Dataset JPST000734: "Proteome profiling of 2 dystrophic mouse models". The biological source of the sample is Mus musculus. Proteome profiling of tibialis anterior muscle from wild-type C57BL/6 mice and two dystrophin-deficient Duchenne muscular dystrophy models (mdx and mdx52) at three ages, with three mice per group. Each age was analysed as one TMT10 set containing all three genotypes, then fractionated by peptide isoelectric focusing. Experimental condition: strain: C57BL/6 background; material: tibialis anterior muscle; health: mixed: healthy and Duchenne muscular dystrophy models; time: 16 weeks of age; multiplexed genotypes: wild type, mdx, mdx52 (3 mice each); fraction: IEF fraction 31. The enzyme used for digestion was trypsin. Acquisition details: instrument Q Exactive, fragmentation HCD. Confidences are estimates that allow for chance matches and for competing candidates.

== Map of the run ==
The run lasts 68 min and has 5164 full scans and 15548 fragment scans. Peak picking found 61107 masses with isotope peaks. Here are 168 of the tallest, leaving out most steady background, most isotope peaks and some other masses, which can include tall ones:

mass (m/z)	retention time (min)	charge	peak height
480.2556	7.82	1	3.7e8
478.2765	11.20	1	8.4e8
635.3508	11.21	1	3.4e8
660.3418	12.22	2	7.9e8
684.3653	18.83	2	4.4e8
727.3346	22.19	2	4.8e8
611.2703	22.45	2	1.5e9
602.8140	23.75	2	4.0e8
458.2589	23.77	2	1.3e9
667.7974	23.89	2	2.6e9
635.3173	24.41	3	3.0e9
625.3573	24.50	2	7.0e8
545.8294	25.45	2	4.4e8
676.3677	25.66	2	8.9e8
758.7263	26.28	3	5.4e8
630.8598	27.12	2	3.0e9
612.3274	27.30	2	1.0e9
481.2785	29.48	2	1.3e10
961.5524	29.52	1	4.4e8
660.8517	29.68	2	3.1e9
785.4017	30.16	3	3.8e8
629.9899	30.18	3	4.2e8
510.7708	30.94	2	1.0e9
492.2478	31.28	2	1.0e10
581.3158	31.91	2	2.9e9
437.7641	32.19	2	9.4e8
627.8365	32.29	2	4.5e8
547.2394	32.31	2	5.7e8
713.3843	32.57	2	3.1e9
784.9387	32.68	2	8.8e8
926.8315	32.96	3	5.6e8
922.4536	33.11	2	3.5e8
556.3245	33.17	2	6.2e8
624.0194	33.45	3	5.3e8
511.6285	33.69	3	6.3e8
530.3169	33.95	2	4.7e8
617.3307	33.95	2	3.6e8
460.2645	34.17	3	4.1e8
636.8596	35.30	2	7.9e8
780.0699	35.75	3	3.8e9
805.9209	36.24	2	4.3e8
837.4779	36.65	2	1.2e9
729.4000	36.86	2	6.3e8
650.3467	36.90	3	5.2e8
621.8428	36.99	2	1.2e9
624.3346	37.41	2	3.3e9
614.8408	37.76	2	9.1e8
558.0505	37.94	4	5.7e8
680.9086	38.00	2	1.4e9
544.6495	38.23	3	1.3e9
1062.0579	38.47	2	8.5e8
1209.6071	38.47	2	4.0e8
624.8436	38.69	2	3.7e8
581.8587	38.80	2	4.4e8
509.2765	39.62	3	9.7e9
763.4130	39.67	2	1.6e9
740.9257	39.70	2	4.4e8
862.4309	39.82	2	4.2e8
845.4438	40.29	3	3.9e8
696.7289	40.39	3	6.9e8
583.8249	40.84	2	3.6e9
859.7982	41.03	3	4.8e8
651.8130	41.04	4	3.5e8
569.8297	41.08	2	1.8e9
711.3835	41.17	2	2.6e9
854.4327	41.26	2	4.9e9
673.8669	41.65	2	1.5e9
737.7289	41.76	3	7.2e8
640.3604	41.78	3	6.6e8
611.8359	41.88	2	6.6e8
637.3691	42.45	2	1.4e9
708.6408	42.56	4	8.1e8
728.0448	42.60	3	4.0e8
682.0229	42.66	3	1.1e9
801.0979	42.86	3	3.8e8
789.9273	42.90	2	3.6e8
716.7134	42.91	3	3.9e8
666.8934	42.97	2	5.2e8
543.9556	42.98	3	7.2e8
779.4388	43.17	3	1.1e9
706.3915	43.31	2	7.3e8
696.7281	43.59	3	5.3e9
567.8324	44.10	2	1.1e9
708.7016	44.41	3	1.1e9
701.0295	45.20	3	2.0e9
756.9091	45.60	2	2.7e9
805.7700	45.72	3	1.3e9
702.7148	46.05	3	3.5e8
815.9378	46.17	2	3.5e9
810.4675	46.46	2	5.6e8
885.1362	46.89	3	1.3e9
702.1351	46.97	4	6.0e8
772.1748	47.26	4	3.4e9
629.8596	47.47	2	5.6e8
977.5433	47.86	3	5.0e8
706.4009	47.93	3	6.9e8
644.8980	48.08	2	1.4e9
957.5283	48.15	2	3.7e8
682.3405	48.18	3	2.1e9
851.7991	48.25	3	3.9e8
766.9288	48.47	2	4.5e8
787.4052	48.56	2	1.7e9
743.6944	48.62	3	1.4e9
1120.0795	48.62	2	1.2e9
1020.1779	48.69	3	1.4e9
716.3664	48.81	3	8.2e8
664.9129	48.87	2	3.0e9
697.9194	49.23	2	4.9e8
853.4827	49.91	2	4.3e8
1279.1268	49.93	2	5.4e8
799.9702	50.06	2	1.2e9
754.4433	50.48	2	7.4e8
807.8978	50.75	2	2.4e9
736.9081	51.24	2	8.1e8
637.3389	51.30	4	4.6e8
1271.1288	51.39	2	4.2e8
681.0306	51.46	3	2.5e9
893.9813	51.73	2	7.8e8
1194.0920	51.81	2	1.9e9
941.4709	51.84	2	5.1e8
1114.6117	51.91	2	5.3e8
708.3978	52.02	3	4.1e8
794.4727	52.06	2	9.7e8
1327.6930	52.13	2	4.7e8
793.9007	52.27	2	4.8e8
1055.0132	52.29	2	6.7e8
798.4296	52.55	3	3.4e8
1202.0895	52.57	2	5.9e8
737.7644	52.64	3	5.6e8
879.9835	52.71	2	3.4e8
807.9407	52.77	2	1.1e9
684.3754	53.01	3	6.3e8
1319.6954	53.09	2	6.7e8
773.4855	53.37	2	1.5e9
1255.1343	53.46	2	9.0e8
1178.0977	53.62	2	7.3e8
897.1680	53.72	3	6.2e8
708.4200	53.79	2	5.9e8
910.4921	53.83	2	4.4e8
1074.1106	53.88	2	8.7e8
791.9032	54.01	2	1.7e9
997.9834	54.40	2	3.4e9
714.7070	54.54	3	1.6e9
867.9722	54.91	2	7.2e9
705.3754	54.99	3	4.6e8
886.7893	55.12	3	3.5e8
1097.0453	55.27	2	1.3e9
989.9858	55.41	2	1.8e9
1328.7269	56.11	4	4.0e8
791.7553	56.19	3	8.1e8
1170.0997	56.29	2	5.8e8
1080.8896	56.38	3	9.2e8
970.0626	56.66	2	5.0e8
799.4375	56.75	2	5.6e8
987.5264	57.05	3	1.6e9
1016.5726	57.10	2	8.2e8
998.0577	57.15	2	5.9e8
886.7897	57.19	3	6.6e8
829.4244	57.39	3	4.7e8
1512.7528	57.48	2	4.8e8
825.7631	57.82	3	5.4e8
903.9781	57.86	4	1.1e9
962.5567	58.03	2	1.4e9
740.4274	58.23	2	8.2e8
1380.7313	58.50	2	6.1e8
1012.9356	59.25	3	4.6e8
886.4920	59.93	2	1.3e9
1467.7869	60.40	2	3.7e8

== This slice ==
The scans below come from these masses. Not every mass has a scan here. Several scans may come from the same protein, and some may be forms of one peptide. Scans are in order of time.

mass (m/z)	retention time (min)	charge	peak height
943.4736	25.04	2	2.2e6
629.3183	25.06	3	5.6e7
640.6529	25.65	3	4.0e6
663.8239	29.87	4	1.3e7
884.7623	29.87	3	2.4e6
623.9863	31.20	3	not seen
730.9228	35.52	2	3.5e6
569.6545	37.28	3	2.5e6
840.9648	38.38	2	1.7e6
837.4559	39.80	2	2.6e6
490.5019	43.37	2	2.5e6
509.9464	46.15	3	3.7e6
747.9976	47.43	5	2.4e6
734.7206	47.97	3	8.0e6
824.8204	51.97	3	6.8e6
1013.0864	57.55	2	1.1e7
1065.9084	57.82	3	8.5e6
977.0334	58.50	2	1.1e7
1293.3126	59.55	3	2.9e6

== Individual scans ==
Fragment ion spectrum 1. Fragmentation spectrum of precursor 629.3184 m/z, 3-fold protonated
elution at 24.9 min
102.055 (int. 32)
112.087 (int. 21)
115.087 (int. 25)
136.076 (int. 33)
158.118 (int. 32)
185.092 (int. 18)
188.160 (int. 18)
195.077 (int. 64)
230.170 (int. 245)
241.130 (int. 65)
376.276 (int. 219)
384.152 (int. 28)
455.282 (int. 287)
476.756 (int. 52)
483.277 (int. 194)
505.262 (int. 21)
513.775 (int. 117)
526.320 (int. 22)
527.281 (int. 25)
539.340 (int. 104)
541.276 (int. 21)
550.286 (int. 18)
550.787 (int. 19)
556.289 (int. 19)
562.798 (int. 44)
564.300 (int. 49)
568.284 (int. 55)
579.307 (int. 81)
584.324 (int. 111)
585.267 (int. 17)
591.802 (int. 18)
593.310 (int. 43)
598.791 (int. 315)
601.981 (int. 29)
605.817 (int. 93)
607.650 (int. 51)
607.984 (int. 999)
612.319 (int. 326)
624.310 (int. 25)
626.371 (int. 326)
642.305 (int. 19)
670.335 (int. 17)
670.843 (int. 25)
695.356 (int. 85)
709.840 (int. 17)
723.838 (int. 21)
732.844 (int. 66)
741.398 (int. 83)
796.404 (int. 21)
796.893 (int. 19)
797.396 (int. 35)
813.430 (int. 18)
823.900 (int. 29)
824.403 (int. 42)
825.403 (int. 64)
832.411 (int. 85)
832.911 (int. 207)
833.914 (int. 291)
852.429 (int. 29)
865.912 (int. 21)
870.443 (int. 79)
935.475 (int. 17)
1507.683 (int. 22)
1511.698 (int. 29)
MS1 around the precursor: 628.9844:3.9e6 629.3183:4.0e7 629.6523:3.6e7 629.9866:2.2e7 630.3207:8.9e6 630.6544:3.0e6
What it could be: {"[TMT6plex]-D[Dehydrated]GVEM[Oxidation]TREDSYK[TMT6plex]": "very likely, 85%", "other": "long shot, 15%"}
Source protein: Myosin-binding protein C, fast-type (Mybpc2, Q5XKE0)
Peak labels: {"102.06": "imm E", "112.09": "imm R-NH3", "136.08": "imm Y", "230.17": "intact tag", "376.28": "y1", "455.28": "a3", "483.28": "b3", "505.26": "y6-NH3++", "513.78": "y6++", "539.34": "y2", "564.30": "y7++", "584.32": "a4", "607.98": "precursor-CH4SO+++", "612.32": "b4", "626.37": "y3", "695.36": "b5-CH4SO", "741.40": "y4", "796.40": "b6-CH4SO", "852.43": "y5-H2O", "870.44": "y5"}

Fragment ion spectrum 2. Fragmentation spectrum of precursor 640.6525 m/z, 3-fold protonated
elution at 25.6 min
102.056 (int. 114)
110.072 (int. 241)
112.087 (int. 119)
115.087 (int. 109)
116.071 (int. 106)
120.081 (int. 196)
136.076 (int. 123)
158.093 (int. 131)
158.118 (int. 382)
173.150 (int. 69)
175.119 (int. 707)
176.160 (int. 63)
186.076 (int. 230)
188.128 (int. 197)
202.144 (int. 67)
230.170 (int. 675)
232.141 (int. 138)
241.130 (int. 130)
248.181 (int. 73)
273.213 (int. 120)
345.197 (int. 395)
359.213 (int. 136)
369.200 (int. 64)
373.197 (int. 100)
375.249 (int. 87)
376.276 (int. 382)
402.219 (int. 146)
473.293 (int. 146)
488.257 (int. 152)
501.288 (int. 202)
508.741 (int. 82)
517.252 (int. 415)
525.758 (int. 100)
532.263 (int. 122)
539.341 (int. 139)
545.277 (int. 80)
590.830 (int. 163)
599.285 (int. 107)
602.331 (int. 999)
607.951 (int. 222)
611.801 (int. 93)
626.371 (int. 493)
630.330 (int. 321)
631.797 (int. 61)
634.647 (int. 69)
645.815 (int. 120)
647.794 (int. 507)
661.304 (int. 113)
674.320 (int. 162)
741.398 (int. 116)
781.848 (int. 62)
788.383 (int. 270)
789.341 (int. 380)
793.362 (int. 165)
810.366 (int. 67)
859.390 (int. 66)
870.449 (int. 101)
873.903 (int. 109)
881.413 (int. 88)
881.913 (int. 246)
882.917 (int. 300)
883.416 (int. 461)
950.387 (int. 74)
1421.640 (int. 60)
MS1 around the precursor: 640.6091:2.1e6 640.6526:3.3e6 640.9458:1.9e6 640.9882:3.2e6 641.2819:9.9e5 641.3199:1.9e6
Against scan 1, the neutral mass is about 34.00 Da heavier. The peaks in common include scan 1's y1, y2, y3, y4 and y5.
What it could be: {"[TMT6plex]-DGVEM[Dioxidation]TREDSYK[TMT6plex]": "very likely, 90%"}
Source protein: Myosin-binding protein C, fast-type (Mybpc2, Q5XKE0)
Peak labels: {"102.06": "imm E", "112.09": "imm R-NH3", "136.08": "imm Y", "230.17": "intact tag", "345.20": "b1", "376.28": "y1", "402.22": "b2", "473.29": "a3", "501.29": "b3", "525.76": "b7++", "539.34": "y2", "626.37": "y3", "630.33": "b4", "634.65": "precursor-H2O+++", "645.82": "y8++", "647.79": "b9++", "741.40": "y4", "788.38": "y11++", "793.36": "b5", "870.45": "y5"}

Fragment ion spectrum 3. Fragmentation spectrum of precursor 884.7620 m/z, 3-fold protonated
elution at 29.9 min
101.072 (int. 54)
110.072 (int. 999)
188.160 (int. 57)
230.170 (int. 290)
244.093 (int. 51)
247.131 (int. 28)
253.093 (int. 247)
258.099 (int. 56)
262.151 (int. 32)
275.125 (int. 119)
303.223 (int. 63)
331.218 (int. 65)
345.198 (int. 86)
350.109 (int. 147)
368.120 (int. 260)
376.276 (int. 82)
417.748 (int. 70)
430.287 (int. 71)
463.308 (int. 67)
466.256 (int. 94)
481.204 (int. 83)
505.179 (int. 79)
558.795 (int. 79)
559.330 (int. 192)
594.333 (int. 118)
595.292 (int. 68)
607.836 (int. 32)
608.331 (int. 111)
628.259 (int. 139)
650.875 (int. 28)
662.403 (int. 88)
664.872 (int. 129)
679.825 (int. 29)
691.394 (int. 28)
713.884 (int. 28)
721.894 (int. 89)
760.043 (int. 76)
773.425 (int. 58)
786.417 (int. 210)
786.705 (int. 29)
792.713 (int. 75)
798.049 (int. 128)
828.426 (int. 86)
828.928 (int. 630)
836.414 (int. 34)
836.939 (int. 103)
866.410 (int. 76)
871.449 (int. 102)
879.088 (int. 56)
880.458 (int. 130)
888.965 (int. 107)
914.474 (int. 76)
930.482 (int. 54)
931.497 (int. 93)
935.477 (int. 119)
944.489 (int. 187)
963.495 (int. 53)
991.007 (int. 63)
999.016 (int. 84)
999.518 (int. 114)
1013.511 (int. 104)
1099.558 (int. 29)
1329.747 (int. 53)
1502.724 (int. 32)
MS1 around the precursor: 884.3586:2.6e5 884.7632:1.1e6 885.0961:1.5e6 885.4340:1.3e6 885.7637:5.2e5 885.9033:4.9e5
What it could be: {"[TMT6plex]-TVETRDGQVINETSQHHDDLE": "near certain, 99%"}
Source protein: Vimentin (Vim, P20152)
Peak labels: {"101.07": "imm Q", "110.07": "imm H", "230.17": "intact tag", "244.09": "int NE", "247.13": "int HH-CO", "253.09": "int HD", "275.13": "int HH", "303.22": "a1", "331.22": "b1", "368.12": "int HDD", "430.29": "b2", "466.26": "b6++", "481.20": "int HDDL", "505.18": "int HHDD", "558.80": "b8++", "559.33": "b3", "608.33": "b9++", "628.26": "y5", "664.87": "b10++", "721.89": "b11++", "786.42": "b12++", "828.43": "b13-NH3++", "836.94": "b13++", "871.45": "b14-H2O++", "879.09": "precursor-NH3+++", "880.46": "b14++", "914.47": "b6-NH3", "935.48": "b15-H2O++", "944.49": "b15++", "1099.56": "b8-NH3"}

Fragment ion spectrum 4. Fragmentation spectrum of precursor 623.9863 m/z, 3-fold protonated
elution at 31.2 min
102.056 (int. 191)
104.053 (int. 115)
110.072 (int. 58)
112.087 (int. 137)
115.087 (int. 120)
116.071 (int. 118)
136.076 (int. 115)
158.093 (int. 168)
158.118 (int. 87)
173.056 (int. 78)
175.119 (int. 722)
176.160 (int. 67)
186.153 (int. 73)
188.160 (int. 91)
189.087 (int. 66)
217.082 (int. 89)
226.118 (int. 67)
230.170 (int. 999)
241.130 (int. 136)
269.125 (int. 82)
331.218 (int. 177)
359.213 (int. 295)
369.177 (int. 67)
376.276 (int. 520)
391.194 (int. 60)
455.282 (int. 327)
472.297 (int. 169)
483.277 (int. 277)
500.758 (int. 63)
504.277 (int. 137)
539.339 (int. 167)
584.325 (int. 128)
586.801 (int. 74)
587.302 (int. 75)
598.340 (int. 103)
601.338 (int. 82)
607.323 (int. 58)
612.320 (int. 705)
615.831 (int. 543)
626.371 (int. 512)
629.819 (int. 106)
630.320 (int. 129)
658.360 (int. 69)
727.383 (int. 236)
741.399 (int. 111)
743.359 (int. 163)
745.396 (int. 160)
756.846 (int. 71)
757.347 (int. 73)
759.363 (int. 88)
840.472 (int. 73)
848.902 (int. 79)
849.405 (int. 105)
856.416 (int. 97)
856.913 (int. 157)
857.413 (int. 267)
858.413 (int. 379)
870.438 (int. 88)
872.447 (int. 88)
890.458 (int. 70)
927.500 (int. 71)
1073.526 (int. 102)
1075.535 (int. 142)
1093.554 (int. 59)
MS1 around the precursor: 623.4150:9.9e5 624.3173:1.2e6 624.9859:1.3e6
Against scan 1, the neutral mass is about 16.00 Da lighter. The peaks in common include that scan's b3, b4, y1, y2, y3, y4 and y5.
What it could be: {"[TMT6plex]-D[Dehydrated]GVEMTREDSYK[TMT6plex]": "very likely, 85%", "other": "long shot, 15%"}
Source protein: Myosin-binding protein C, fast-type (Mybpc2, Q5XKE0)
Peak labels: {"102.06": "imm E", "104.05": "imm M", "112.09": "imm R-NH3", "136.08": "imm Y", "230.17": "intact tag", "376.28": "y1", "455.28": "a3", "483.28": "b3", "500.76": "b7++", "539.34": "y2", "584.33": "a4", "612.32": "b4", "626.37": "y3", "629.82": "y8++", "630.32": "y8++ isotope", "741.40": "y4", "743.36": "b5", "870.44": "y5"}

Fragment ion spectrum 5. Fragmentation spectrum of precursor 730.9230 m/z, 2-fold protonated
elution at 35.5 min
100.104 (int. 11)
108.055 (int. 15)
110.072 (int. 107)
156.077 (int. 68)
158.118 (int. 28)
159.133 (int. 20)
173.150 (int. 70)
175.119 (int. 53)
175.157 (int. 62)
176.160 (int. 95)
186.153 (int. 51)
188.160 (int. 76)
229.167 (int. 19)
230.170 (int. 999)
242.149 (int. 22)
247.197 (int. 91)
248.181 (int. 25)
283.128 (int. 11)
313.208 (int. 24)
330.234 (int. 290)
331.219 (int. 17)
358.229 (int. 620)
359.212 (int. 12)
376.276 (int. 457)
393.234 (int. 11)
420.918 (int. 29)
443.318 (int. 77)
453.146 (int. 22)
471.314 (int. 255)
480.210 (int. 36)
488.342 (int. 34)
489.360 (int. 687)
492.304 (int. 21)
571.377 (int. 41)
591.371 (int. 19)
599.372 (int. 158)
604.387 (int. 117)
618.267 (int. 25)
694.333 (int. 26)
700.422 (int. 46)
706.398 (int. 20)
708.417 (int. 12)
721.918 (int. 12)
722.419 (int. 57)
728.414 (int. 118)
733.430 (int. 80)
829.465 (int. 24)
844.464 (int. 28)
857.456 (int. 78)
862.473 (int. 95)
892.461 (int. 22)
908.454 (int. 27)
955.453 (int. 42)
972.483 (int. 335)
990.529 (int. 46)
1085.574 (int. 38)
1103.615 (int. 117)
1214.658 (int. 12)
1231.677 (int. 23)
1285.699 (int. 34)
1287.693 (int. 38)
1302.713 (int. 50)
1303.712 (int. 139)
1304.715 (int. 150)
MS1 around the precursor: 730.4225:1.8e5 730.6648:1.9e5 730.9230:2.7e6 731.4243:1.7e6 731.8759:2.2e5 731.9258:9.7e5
What it could be: {"[TMT6plex]-QLQEEDLK[TMT6plex]": "near certain, 99%"}
Source protein: Coiled-coil domain-containing protein 50 (Ccdc50, Q810U5) (or a close relative)
Peak labels: {"230.17": "intact tag", "242.15": "int LQ", "330.23": "a1", "358.23": "b1", "376.28": "y1", "443.32": "a2", "471.31": "b2", "489.36": "y2", "571.38": "a3", "599.37": "b3", "604.39": "y3", "700.42": "a4", "721.92": "precursor-H2O++", "728.41": "b4", "733.43": "y4", "829.47": "a5", "844.46": "y5-H2O", "857.46": "b5", "862.47": "y5", "955.45": "b6-NH3", "972.48": "b6", "990.53": "y6", "1085.57": "b7", "1103.62": "y7"}

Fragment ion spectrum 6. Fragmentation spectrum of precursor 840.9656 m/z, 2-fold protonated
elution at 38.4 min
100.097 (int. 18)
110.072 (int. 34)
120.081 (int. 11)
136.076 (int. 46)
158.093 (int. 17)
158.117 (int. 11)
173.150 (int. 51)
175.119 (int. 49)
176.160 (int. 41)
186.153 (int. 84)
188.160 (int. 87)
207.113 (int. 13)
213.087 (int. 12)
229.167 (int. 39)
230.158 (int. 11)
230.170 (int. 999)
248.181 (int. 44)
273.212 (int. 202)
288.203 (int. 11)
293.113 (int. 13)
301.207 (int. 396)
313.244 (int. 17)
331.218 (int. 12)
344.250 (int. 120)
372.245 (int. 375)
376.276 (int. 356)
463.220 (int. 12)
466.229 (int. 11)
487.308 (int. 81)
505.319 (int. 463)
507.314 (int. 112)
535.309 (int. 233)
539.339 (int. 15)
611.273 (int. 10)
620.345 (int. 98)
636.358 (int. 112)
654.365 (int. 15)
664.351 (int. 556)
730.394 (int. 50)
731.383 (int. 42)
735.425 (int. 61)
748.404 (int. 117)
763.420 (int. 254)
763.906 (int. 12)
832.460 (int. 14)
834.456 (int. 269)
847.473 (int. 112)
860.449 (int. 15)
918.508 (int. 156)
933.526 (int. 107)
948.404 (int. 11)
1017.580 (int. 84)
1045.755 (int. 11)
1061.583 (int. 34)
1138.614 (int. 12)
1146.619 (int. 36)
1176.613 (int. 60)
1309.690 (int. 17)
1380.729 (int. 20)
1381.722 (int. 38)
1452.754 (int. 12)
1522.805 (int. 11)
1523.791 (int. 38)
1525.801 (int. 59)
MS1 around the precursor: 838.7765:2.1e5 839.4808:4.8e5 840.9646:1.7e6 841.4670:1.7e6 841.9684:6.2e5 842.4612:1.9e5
What it could be: {"[TMT6plex]-AAYEVAVQDEK[TMT6plex]": "near certain, 99%"}
Source protein: Myosin-binding protein C, fast-type (Mybpc2, Q5XKE0)
Peak labels: {"136.08": "imm Y", "230.17": "intact tag", "273.21": "a1", "293.11": "int YE", "301.21": "b1", "344.25": "a2", "372.25": "b2", "376.28": "y1", "463.22": "int AYEV", "487.31": "y2-H2O", "505.32": "y2", "507.31": "a3", "535.31": "b3", "620.35": "y3", "636.36": "a4", "664.35": "b4", "730.39": "y4-H2O", "731.38": "y4-NH3", "735.43": "a5", "748.40": "y4", "763.42": "b5", "834.46": "b6", "847.47": "y5", "918.51": "y6", "933.53": "b7", "1017.58": "y7", "1061.58": "b8", "1146.62": "y8", "1176.61": "b9", "1309.69": "y9", "1380.73": "y10"}

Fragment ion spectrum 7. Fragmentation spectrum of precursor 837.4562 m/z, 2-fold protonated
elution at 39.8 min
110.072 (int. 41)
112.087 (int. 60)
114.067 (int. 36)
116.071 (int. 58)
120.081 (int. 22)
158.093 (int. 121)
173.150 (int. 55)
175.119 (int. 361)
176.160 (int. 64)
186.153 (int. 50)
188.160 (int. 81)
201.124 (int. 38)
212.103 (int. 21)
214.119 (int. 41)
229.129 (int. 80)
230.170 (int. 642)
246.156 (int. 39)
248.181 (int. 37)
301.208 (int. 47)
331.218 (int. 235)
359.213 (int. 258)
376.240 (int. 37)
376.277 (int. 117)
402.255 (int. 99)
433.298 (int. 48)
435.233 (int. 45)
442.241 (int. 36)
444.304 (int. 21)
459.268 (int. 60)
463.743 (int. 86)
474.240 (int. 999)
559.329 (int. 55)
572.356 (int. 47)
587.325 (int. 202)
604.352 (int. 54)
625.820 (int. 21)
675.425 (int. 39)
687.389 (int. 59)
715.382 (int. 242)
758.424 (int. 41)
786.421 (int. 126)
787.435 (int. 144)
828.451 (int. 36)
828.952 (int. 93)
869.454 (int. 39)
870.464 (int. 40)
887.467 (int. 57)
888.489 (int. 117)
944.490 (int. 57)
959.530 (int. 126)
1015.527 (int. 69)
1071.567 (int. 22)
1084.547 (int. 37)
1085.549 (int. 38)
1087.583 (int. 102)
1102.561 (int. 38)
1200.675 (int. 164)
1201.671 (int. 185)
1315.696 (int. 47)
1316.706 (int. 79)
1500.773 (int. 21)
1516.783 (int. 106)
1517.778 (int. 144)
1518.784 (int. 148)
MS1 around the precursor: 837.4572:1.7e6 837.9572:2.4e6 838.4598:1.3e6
What it could be: {"[TMT6plex]-EDIQATGASLGGVAR": "near certain, 99%"}
Source protein: Isoform 2 of Death-associated protein kinase 2 (Dapk2, Q8VDF3-2) (or a close relative)
Peak labels: {"112.09": "imm R-NH3", "158.09": "y1-NH3", "175.12": "y1", "201.12": "int SL", "214.12": "int GGV", "229.13": "y2-NH3", "230.17": "intact tag", "246.16": "y2", "331.22": "a1", "359.21": "b1", "442.24": "y5-NH3", "459.27": "y5", "474.24": "b2", "559.33": "a3", "572.36": "y6", "587.33": "b3", "687.39": "a4", "715.38": "b4", "758.42": "a5", "786.42": "b5", "828.45": "precursor-H2O++", "869.45": "b6-H2O", "870.46": "b6-H2O isotope", "887.47": "b6", "888.49": "y10", "944.49": "b7", "959.53": "y11", "1015.53": "b8", "1084.55": "b9-H2O", "1085.55": "b9-H2O isotope", "1087.58": "y12", "1102.56": "b9", "1200.68": "y13", "1201.67": "y13 isotope", "1315.70": "y14"}

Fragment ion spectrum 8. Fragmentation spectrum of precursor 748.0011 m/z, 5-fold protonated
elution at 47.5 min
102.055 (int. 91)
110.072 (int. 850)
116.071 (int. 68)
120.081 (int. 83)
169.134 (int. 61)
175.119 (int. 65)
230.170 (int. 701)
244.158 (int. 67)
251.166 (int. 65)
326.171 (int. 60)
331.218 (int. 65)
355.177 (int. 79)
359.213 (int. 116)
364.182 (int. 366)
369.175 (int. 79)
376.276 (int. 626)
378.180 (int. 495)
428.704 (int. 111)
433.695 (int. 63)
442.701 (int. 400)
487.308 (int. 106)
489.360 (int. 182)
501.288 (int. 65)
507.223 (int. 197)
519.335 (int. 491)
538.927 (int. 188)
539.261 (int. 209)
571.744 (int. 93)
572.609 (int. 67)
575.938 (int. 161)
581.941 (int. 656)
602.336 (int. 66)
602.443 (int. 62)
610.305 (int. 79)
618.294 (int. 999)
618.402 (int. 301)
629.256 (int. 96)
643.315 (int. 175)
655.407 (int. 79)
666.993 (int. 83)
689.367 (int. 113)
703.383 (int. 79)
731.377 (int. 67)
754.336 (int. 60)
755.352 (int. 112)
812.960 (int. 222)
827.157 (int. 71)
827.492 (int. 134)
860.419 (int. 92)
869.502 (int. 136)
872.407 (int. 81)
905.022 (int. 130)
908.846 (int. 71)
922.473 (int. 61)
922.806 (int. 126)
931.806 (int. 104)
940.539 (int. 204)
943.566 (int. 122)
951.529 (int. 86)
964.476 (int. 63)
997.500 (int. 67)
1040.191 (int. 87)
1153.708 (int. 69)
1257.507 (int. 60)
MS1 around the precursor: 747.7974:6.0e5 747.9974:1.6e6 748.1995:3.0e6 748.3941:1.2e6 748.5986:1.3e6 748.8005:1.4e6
What it could be: {"[TMT6plex]-ESGDHEEEDK[TMT6plex]EIAALEGERPLPVEVE[Methyl]K[TMT6plex]": "very likely, 90%"}
Source protein: Hepatoma-derived growth factor (Hdgf, P51859)
Peak labels: {"102.06": "imm E", "110.07": "imm H", "230.17": "intact tag", "251.17": "y2-H2O++", "326.17": "int PVE", "331.22": "a1", "359.21": "b1", "369.18": "b5-H2O++", "376.28": "y1", "378.18": "b5++", "433.70": "b6-H2O++", "442.70": "b6++", "487.31": "int K[TMT6plex]E", "507.22": "b7++", "519.34": "y2", "538.93": "b10+++", "539.26": "b10+++ isotope", "571.74": "b8++", "581.94": "b11+++", "602.34": "int EDK[TMT6plex]", "618.29": "b4", "618.40": "y3", "629.26": "b9++", "643.32": "b13+++", "655.41": "y9++", "666.99": "b14+++", "731.38": "int EEDK[TMT6plex]", "755.35": "b5", "812.96": "y12++", "827.16": "y18+++", "827.49": "y18+++ isotope", "869.50": "y13++", "872.41": "b11++", "905.02": "y14++", "931.81": "b21+++", "940.54": "y15++", "943.57": "y6", "951.53": "y21+++", "964.48": "b13++", "1040.19": "b24+++", "1153.71": "y8", "1257.51": "b9"}

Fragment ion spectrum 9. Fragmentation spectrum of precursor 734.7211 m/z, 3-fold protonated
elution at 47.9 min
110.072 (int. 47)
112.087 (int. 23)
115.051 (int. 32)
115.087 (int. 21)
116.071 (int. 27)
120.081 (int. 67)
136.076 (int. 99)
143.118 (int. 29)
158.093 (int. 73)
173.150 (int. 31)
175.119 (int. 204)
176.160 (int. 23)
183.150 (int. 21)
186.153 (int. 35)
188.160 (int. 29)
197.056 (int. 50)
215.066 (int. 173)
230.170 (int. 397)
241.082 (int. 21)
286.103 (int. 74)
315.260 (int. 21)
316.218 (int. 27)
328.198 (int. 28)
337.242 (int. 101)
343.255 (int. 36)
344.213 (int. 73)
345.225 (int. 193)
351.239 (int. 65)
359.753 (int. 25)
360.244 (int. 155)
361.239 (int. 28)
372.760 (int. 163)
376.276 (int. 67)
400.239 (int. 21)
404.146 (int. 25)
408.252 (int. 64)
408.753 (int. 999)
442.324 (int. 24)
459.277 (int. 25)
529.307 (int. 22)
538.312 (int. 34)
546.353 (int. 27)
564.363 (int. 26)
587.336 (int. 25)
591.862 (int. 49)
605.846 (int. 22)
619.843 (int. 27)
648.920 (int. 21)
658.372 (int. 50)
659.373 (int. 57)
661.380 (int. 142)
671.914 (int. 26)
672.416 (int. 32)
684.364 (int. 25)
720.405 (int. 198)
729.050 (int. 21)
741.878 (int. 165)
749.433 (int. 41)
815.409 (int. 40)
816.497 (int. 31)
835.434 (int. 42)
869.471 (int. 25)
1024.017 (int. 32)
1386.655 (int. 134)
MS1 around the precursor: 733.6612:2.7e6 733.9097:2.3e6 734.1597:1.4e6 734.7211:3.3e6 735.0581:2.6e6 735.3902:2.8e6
What it could be: {"[TMT6plex]-NK[TMT6plex]DTGTYEDFVEGLR": "near certain, 99%"}
Source protein: Myosin light chain 3 (Myl3, P09542)
Peak labels: {"112.09": "imm R-NH3", "120.08": "imm F", "136.08": "imm Y", "158.09": "y1-NH3", "175.12": "y1", "230.17": "intact tag", "316.22": "a1", "328.20": "y3-NH3", "344.21": "b1", "345.23": "y3", "351.24": "b2++", "400.24": "b3-NH3++", "408.75": "b3++", "459.28": "b4++", "529.31": "b6-H2O++", "538.31": "b6++", "619.84": "b7++", "684.36": "b8++", "720.41": "y6", "729.05": "precursor-NH3+++", "741.88": "b9++", "815.41": "b10++", "816.50": "b3", "835.43": "y7", "1386.66": "y12"}

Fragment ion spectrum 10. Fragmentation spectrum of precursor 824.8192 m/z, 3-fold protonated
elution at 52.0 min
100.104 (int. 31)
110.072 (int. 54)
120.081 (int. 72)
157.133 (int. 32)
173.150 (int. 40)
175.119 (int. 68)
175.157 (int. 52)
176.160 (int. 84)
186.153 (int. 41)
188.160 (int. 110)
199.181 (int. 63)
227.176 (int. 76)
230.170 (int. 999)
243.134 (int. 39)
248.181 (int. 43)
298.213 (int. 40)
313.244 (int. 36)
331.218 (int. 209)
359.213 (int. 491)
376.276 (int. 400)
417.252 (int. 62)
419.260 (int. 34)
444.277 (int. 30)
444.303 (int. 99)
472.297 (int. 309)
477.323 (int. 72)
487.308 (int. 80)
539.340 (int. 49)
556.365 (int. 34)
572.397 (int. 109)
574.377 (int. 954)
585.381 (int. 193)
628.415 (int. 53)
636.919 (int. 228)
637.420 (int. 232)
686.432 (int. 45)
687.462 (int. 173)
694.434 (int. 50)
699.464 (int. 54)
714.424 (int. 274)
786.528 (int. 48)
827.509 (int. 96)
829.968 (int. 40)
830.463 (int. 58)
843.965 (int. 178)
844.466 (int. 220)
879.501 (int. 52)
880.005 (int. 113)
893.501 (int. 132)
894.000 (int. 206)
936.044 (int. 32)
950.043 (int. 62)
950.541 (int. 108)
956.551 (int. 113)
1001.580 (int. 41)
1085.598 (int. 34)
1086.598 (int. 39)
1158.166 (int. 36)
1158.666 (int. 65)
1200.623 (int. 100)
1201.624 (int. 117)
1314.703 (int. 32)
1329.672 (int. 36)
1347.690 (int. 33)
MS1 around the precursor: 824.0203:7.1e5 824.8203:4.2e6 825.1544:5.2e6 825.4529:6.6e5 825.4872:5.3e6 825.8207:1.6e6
What it could be: {"[TMT6plex]-EILELEEDEK[TMT6plex]VIPTK[TMT6plex]": "near certain, 99%"}
Source protein: Protein prune homolog 2 (Prune2, Q52KR3)
Peak labels: {"199.18": "int IL-CO", "227.18": "int IL", "230.17": "intact tag", "243.13": "int LE", "331.22": "a1", "359.21": "b1", "376.28": "y1", "444.30": "a2", "472.30": "b2", "477.32": "y2", "487.31": "int EK[TMT6plex]", "556.37": "y3-H2O", "572.40": "y6++", "574.38": "y3", "585.38": "b3", "636.92": "y7++", "637.42": "y7++ isotope", "686.43": "a4", "687.46": "y4", "694.43": "y8++", "699.46": "int EK[TMT6plex]VI", "714.42": "b4", "786.53": "y5", "827.51": "b5", "843.97": "b10++", "844.47": "b10++ isotope", "893.50": "b11++", "894.00": "b11++ isotope", "950.04": "b12++", "950.54": "b12++ isotope", "956.55": "b6", "1085.60": "b7", "1086.60": "b7 isotope", "1200.62": "b8", "1201.62": "b8 isotope", "1329.67": "b9"}

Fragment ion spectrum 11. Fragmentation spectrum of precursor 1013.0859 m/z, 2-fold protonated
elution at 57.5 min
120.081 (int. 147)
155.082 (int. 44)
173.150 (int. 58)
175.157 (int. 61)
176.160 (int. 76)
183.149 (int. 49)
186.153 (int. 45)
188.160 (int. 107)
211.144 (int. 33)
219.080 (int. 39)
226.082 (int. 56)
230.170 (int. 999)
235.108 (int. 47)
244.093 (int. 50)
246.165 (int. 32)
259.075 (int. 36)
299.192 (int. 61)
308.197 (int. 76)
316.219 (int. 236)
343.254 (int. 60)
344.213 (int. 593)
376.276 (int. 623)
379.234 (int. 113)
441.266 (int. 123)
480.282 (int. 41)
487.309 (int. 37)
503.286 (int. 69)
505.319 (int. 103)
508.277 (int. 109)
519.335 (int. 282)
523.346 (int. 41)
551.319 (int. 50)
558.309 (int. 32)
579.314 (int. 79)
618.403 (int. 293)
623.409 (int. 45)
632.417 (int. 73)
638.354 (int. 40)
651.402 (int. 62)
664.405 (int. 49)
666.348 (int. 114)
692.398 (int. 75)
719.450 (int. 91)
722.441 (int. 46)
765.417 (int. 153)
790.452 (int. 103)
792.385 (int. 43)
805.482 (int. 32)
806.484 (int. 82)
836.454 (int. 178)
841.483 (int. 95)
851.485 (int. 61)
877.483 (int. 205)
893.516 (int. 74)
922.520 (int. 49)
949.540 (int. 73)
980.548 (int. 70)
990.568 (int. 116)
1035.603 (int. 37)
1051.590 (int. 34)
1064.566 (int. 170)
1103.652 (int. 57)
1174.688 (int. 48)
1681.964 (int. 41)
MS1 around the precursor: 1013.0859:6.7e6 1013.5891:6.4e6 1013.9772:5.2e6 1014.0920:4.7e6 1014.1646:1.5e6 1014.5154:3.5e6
What it could be: {"[TMT6plex]-NPPLAEALLSGDLEK[TMT6plex]": "near certain, 99%"}
Source protein: Protein DDI1 homolog 2 (Ddi2, A2ADY9)
Peak labels: {"183.15": "int PL-CO", "211.14": "int PL", "230.17": "intact tag", "308.20": "int PPL", "316.22": "a1", "344.21": "b1", "376.28": "y1", "379.23": "int PPLA", "441.27": "b2", "487.31": "y2-H2O", "505.32": "y2", "508.28": "int PPLAE", "579.31": "int PPLAEA", "618.40": "y3", "623.41": "a4", "651.40": "b4", "722.44": "b5", "790.45": "y5", "841.48": "y14++", "851.49": "b6", "877.48": "y6", "922.52": "b7", "990.57": "y7", "1035.60": "b8", "1103.65": "y8", "1174.69": "y9", "1681.96": "y14"}

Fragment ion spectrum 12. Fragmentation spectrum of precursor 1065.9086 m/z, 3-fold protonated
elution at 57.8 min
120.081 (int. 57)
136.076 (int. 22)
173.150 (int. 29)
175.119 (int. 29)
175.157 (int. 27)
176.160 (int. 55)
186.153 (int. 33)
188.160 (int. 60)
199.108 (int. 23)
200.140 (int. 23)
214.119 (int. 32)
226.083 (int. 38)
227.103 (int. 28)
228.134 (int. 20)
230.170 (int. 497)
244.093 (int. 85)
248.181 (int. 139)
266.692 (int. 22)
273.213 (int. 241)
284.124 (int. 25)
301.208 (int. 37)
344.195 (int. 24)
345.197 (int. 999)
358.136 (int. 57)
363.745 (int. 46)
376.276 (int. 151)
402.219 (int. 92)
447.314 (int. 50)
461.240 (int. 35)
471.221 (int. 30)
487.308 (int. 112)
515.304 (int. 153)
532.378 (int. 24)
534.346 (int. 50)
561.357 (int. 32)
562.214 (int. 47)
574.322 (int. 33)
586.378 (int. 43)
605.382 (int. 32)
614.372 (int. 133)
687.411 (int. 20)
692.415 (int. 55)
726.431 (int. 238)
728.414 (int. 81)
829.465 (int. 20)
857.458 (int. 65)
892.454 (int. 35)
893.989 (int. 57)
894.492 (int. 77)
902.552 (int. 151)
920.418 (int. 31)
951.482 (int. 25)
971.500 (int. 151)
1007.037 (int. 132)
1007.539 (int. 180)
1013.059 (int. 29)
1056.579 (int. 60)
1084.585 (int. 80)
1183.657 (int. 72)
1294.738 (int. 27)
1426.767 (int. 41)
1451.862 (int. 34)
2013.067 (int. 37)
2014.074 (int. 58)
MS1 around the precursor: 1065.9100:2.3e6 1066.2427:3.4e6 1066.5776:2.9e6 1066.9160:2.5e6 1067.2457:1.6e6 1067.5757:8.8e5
What it could be: {"[TMT6plex]-N[Deamidated]GIVNENIVPEGYDFVFRPISASAK[TMT6plex]": "near certain, 99%"}
Source protein: Intermembrane lipid transfer protein VPS13A (Vps13a, Q5H8C4)
Peak labels: {"120.08": "imm F", "136.08": "imm Y", "199.11": "int PE-CO", "200.14": "int NI-CO", "214.12": "int VN", "226.08": "int NE-H2O", "227.10": "int PE", "228.13": "int NI", "230.17": "intact tag", "244.09": "int NE", "284.12": "int PEG", "345.20": "b1", "358.14": "int NEN", "376.28": "y1", "402.22": "b2", "447.31": "y2", "471.22": "int NENI", "487.31": "a3", "515.30": "b3", "534.35": "y3", "562.21": "int PEGYD", "586.38": "a4", "605.38": "y4", "614.37": "b4", "692.42": "y5", "726.43": "y11++", "728.41": "b5", "829.47": "a6", "857.46": "b6", "893.99": "y14++", "894.49": "y14++ isotope", "902.55": "y7", "971.50": "b7", "1007.04": "y16++", "1007.54": "y16++ isotope", "1056.58": "y17++", "1084.59": "b8", "1183.66": "b9", "1451.86": "y11", "2013.07": "y16", "2014.07": "y16 isotope"}

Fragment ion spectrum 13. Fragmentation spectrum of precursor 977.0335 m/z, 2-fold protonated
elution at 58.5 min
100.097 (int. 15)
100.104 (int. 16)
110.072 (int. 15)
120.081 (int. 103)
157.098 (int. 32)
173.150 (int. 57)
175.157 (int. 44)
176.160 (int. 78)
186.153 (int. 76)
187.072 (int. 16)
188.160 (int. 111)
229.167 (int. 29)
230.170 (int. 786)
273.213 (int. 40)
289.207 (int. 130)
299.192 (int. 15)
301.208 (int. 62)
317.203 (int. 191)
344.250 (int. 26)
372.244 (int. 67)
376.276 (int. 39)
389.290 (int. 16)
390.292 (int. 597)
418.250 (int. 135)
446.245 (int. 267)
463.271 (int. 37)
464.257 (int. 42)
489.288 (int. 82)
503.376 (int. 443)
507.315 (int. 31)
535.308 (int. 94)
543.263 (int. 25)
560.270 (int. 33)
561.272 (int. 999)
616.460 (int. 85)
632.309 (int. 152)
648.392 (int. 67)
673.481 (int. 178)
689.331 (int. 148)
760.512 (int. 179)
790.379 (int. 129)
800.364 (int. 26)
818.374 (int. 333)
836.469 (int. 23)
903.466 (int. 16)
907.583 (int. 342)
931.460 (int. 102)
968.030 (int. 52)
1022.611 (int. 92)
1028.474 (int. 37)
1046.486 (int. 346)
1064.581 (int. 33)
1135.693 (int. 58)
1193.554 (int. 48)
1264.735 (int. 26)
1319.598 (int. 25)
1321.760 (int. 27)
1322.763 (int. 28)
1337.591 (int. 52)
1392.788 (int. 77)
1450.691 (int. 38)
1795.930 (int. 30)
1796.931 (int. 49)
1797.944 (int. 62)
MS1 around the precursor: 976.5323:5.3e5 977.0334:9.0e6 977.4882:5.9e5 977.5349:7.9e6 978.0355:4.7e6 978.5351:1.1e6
What it could be: not identified

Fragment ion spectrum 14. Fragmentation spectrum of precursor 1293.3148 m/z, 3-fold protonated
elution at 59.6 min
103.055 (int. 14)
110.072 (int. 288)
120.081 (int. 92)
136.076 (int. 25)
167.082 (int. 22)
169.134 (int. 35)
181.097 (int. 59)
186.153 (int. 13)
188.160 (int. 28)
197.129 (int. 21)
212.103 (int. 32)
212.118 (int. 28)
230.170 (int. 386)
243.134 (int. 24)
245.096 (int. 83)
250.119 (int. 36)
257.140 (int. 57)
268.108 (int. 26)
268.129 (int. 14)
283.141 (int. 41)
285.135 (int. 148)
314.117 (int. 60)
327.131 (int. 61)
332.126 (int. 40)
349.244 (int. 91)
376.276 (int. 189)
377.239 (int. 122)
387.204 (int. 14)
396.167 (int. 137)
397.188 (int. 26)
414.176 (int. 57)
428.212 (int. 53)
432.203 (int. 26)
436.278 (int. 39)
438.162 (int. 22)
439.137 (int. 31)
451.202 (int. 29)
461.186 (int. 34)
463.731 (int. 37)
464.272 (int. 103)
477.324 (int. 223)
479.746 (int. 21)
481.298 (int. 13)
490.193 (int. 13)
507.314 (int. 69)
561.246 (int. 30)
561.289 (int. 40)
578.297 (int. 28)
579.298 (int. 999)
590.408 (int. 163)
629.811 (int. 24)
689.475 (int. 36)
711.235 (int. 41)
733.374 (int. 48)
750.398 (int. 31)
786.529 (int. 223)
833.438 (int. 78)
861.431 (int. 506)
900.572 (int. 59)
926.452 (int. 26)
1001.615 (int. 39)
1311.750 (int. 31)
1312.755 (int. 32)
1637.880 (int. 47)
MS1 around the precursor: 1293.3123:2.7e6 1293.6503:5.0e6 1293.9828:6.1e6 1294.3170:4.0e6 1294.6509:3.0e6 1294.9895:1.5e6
What it could be: {"[TMT6plex]-FSDPGQPM[Oxidation]SFVLEFHFEPNDYFTNPVLTK[TMT6plex]": "near certain, 99%"}
Source protein: Nucleosome assembly protein 1-like 4 (Nap1l4, Q78ZA7)
Peak labels: {"110.07": "imm H", "120.08": "imm F", "136.08": "imm Y", "169.13": "int PV-CO", "197.13": "int PV", "212.10": "int PN", "230.17": "intact tag", "243.13": "int LE", "245.10": "int PM[Oxidation]", "257.14": "int FH-CO", "283.14": "int PGQ", "285.14": "int FH", "314.12": "int PM[Oxidation]S-H2O", "327.13": "int PND", "332.13": "int PM[Oxidation]S", "349.24": "a1", "376.28": "y1", "377.24": "b1", "396.17": "int EFH-H2O", "414.18": "int EFH", "432.20": "int FHF", "436.28": "a2", "464.27": "b2", "477.32": "y2", "490.19": "int PNDY", "561.25": "int EFHF", "561.29": "b3-H2O", "579.30": "b3", "590.41": "y3", "689.48": "y4", "733.37": "b5", "786.53": "y5", "833.44": "a6", "861.43": "b6", "900.57": "y6", "1001.62": "y7", "1311.75": "y9", "1312.76": "y9 isotope", "1637.88": "y12"}

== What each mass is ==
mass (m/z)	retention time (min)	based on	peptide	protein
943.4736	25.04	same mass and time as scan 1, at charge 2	[TMT6plex]-D[Dehydrated]GVEM[Oxidation]TREDSYK[TMT6plex]	Mybpc2
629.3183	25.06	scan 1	[TMT6plex]-D[Dehydrated]GVEM[Oxidation]TREDSYK[TMT6plex]	Mybpc2
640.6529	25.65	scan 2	[TMT6plex]-DGVEM[Dioxidation]TREDSYK[TMT6plex]	Mybpc2
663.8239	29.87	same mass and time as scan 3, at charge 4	[TMT6plex]-TVETRDGQVINETSQHHDDLE	Vim
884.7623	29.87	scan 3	[TMT6plex]-TVETRDGQVINETSQHHDDLE	Vim
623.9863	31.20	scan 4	[TMT6plex]-D[Dehydrated]GVEMTREDSYK[TMT6plex]	Mybpc2
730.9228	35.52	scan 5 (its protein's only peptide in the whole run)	[TMT6plex]-QLQEEDLK[TMT6plex]	Ccdc50 (or a close relative) (rests on one peptide)
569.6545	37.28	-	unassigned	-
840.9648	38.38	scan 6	[TMT6plex]-AAYEVAVQDEK[TMT6plex]	Mybpc2
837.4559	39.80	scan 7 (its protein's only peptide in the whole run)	[TMT6plex]-EDIQATGASLGGVAR	Dapk2 (or a close relative) (rests on one peptide)
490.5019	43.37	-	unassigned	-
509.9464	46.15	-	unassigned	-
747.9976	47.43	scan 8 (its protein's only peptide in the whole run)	[TMT6plex]-ESGDHEEEDK[TMT6plex]EIAALEGERPLPVEVE[Methyl]K[TMT6plex]	Hdgf (rests on one peptide)
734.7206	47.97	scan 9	[TMT6plex]-NK[TMT6plex]DTGTYEDFVEGLR	Myl3
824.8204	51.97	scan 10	[TMT6plex]-EILELEEDEK[TMT6plex]VIPTK[TMT6plex]	Prune2
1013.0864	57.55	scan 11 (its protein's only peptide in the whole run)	[TMT6plex]-NPPLAEALLSGDLEK[TMT6plex]	Ddi2 (rests on one peptide)
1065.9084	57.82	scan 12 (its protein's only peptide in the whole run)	[TMT6plex]-N[Deamidated]GIVNENIVPEGYDFVFRPISASAK[TMT6plex]	Vps13a (rests on one peptide)
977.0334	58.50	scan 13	unassigned	-
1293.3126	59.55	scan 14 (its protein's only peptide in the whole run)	[TMT6plex]-FSDPGQPM[Oxidation]SFVLEFHFEPNDYFTNPVLTK[TMT6plex]	Nap1l4 (rests on one peptide)

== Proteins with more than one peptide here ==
- Scans 1, 2, 4 and 6: 2 peptides of Myosin-binding protein C, fast-type (Mybpc2, Q5XKE0). These scans cover residues 319-329 and 376-387 of its 1136 residues.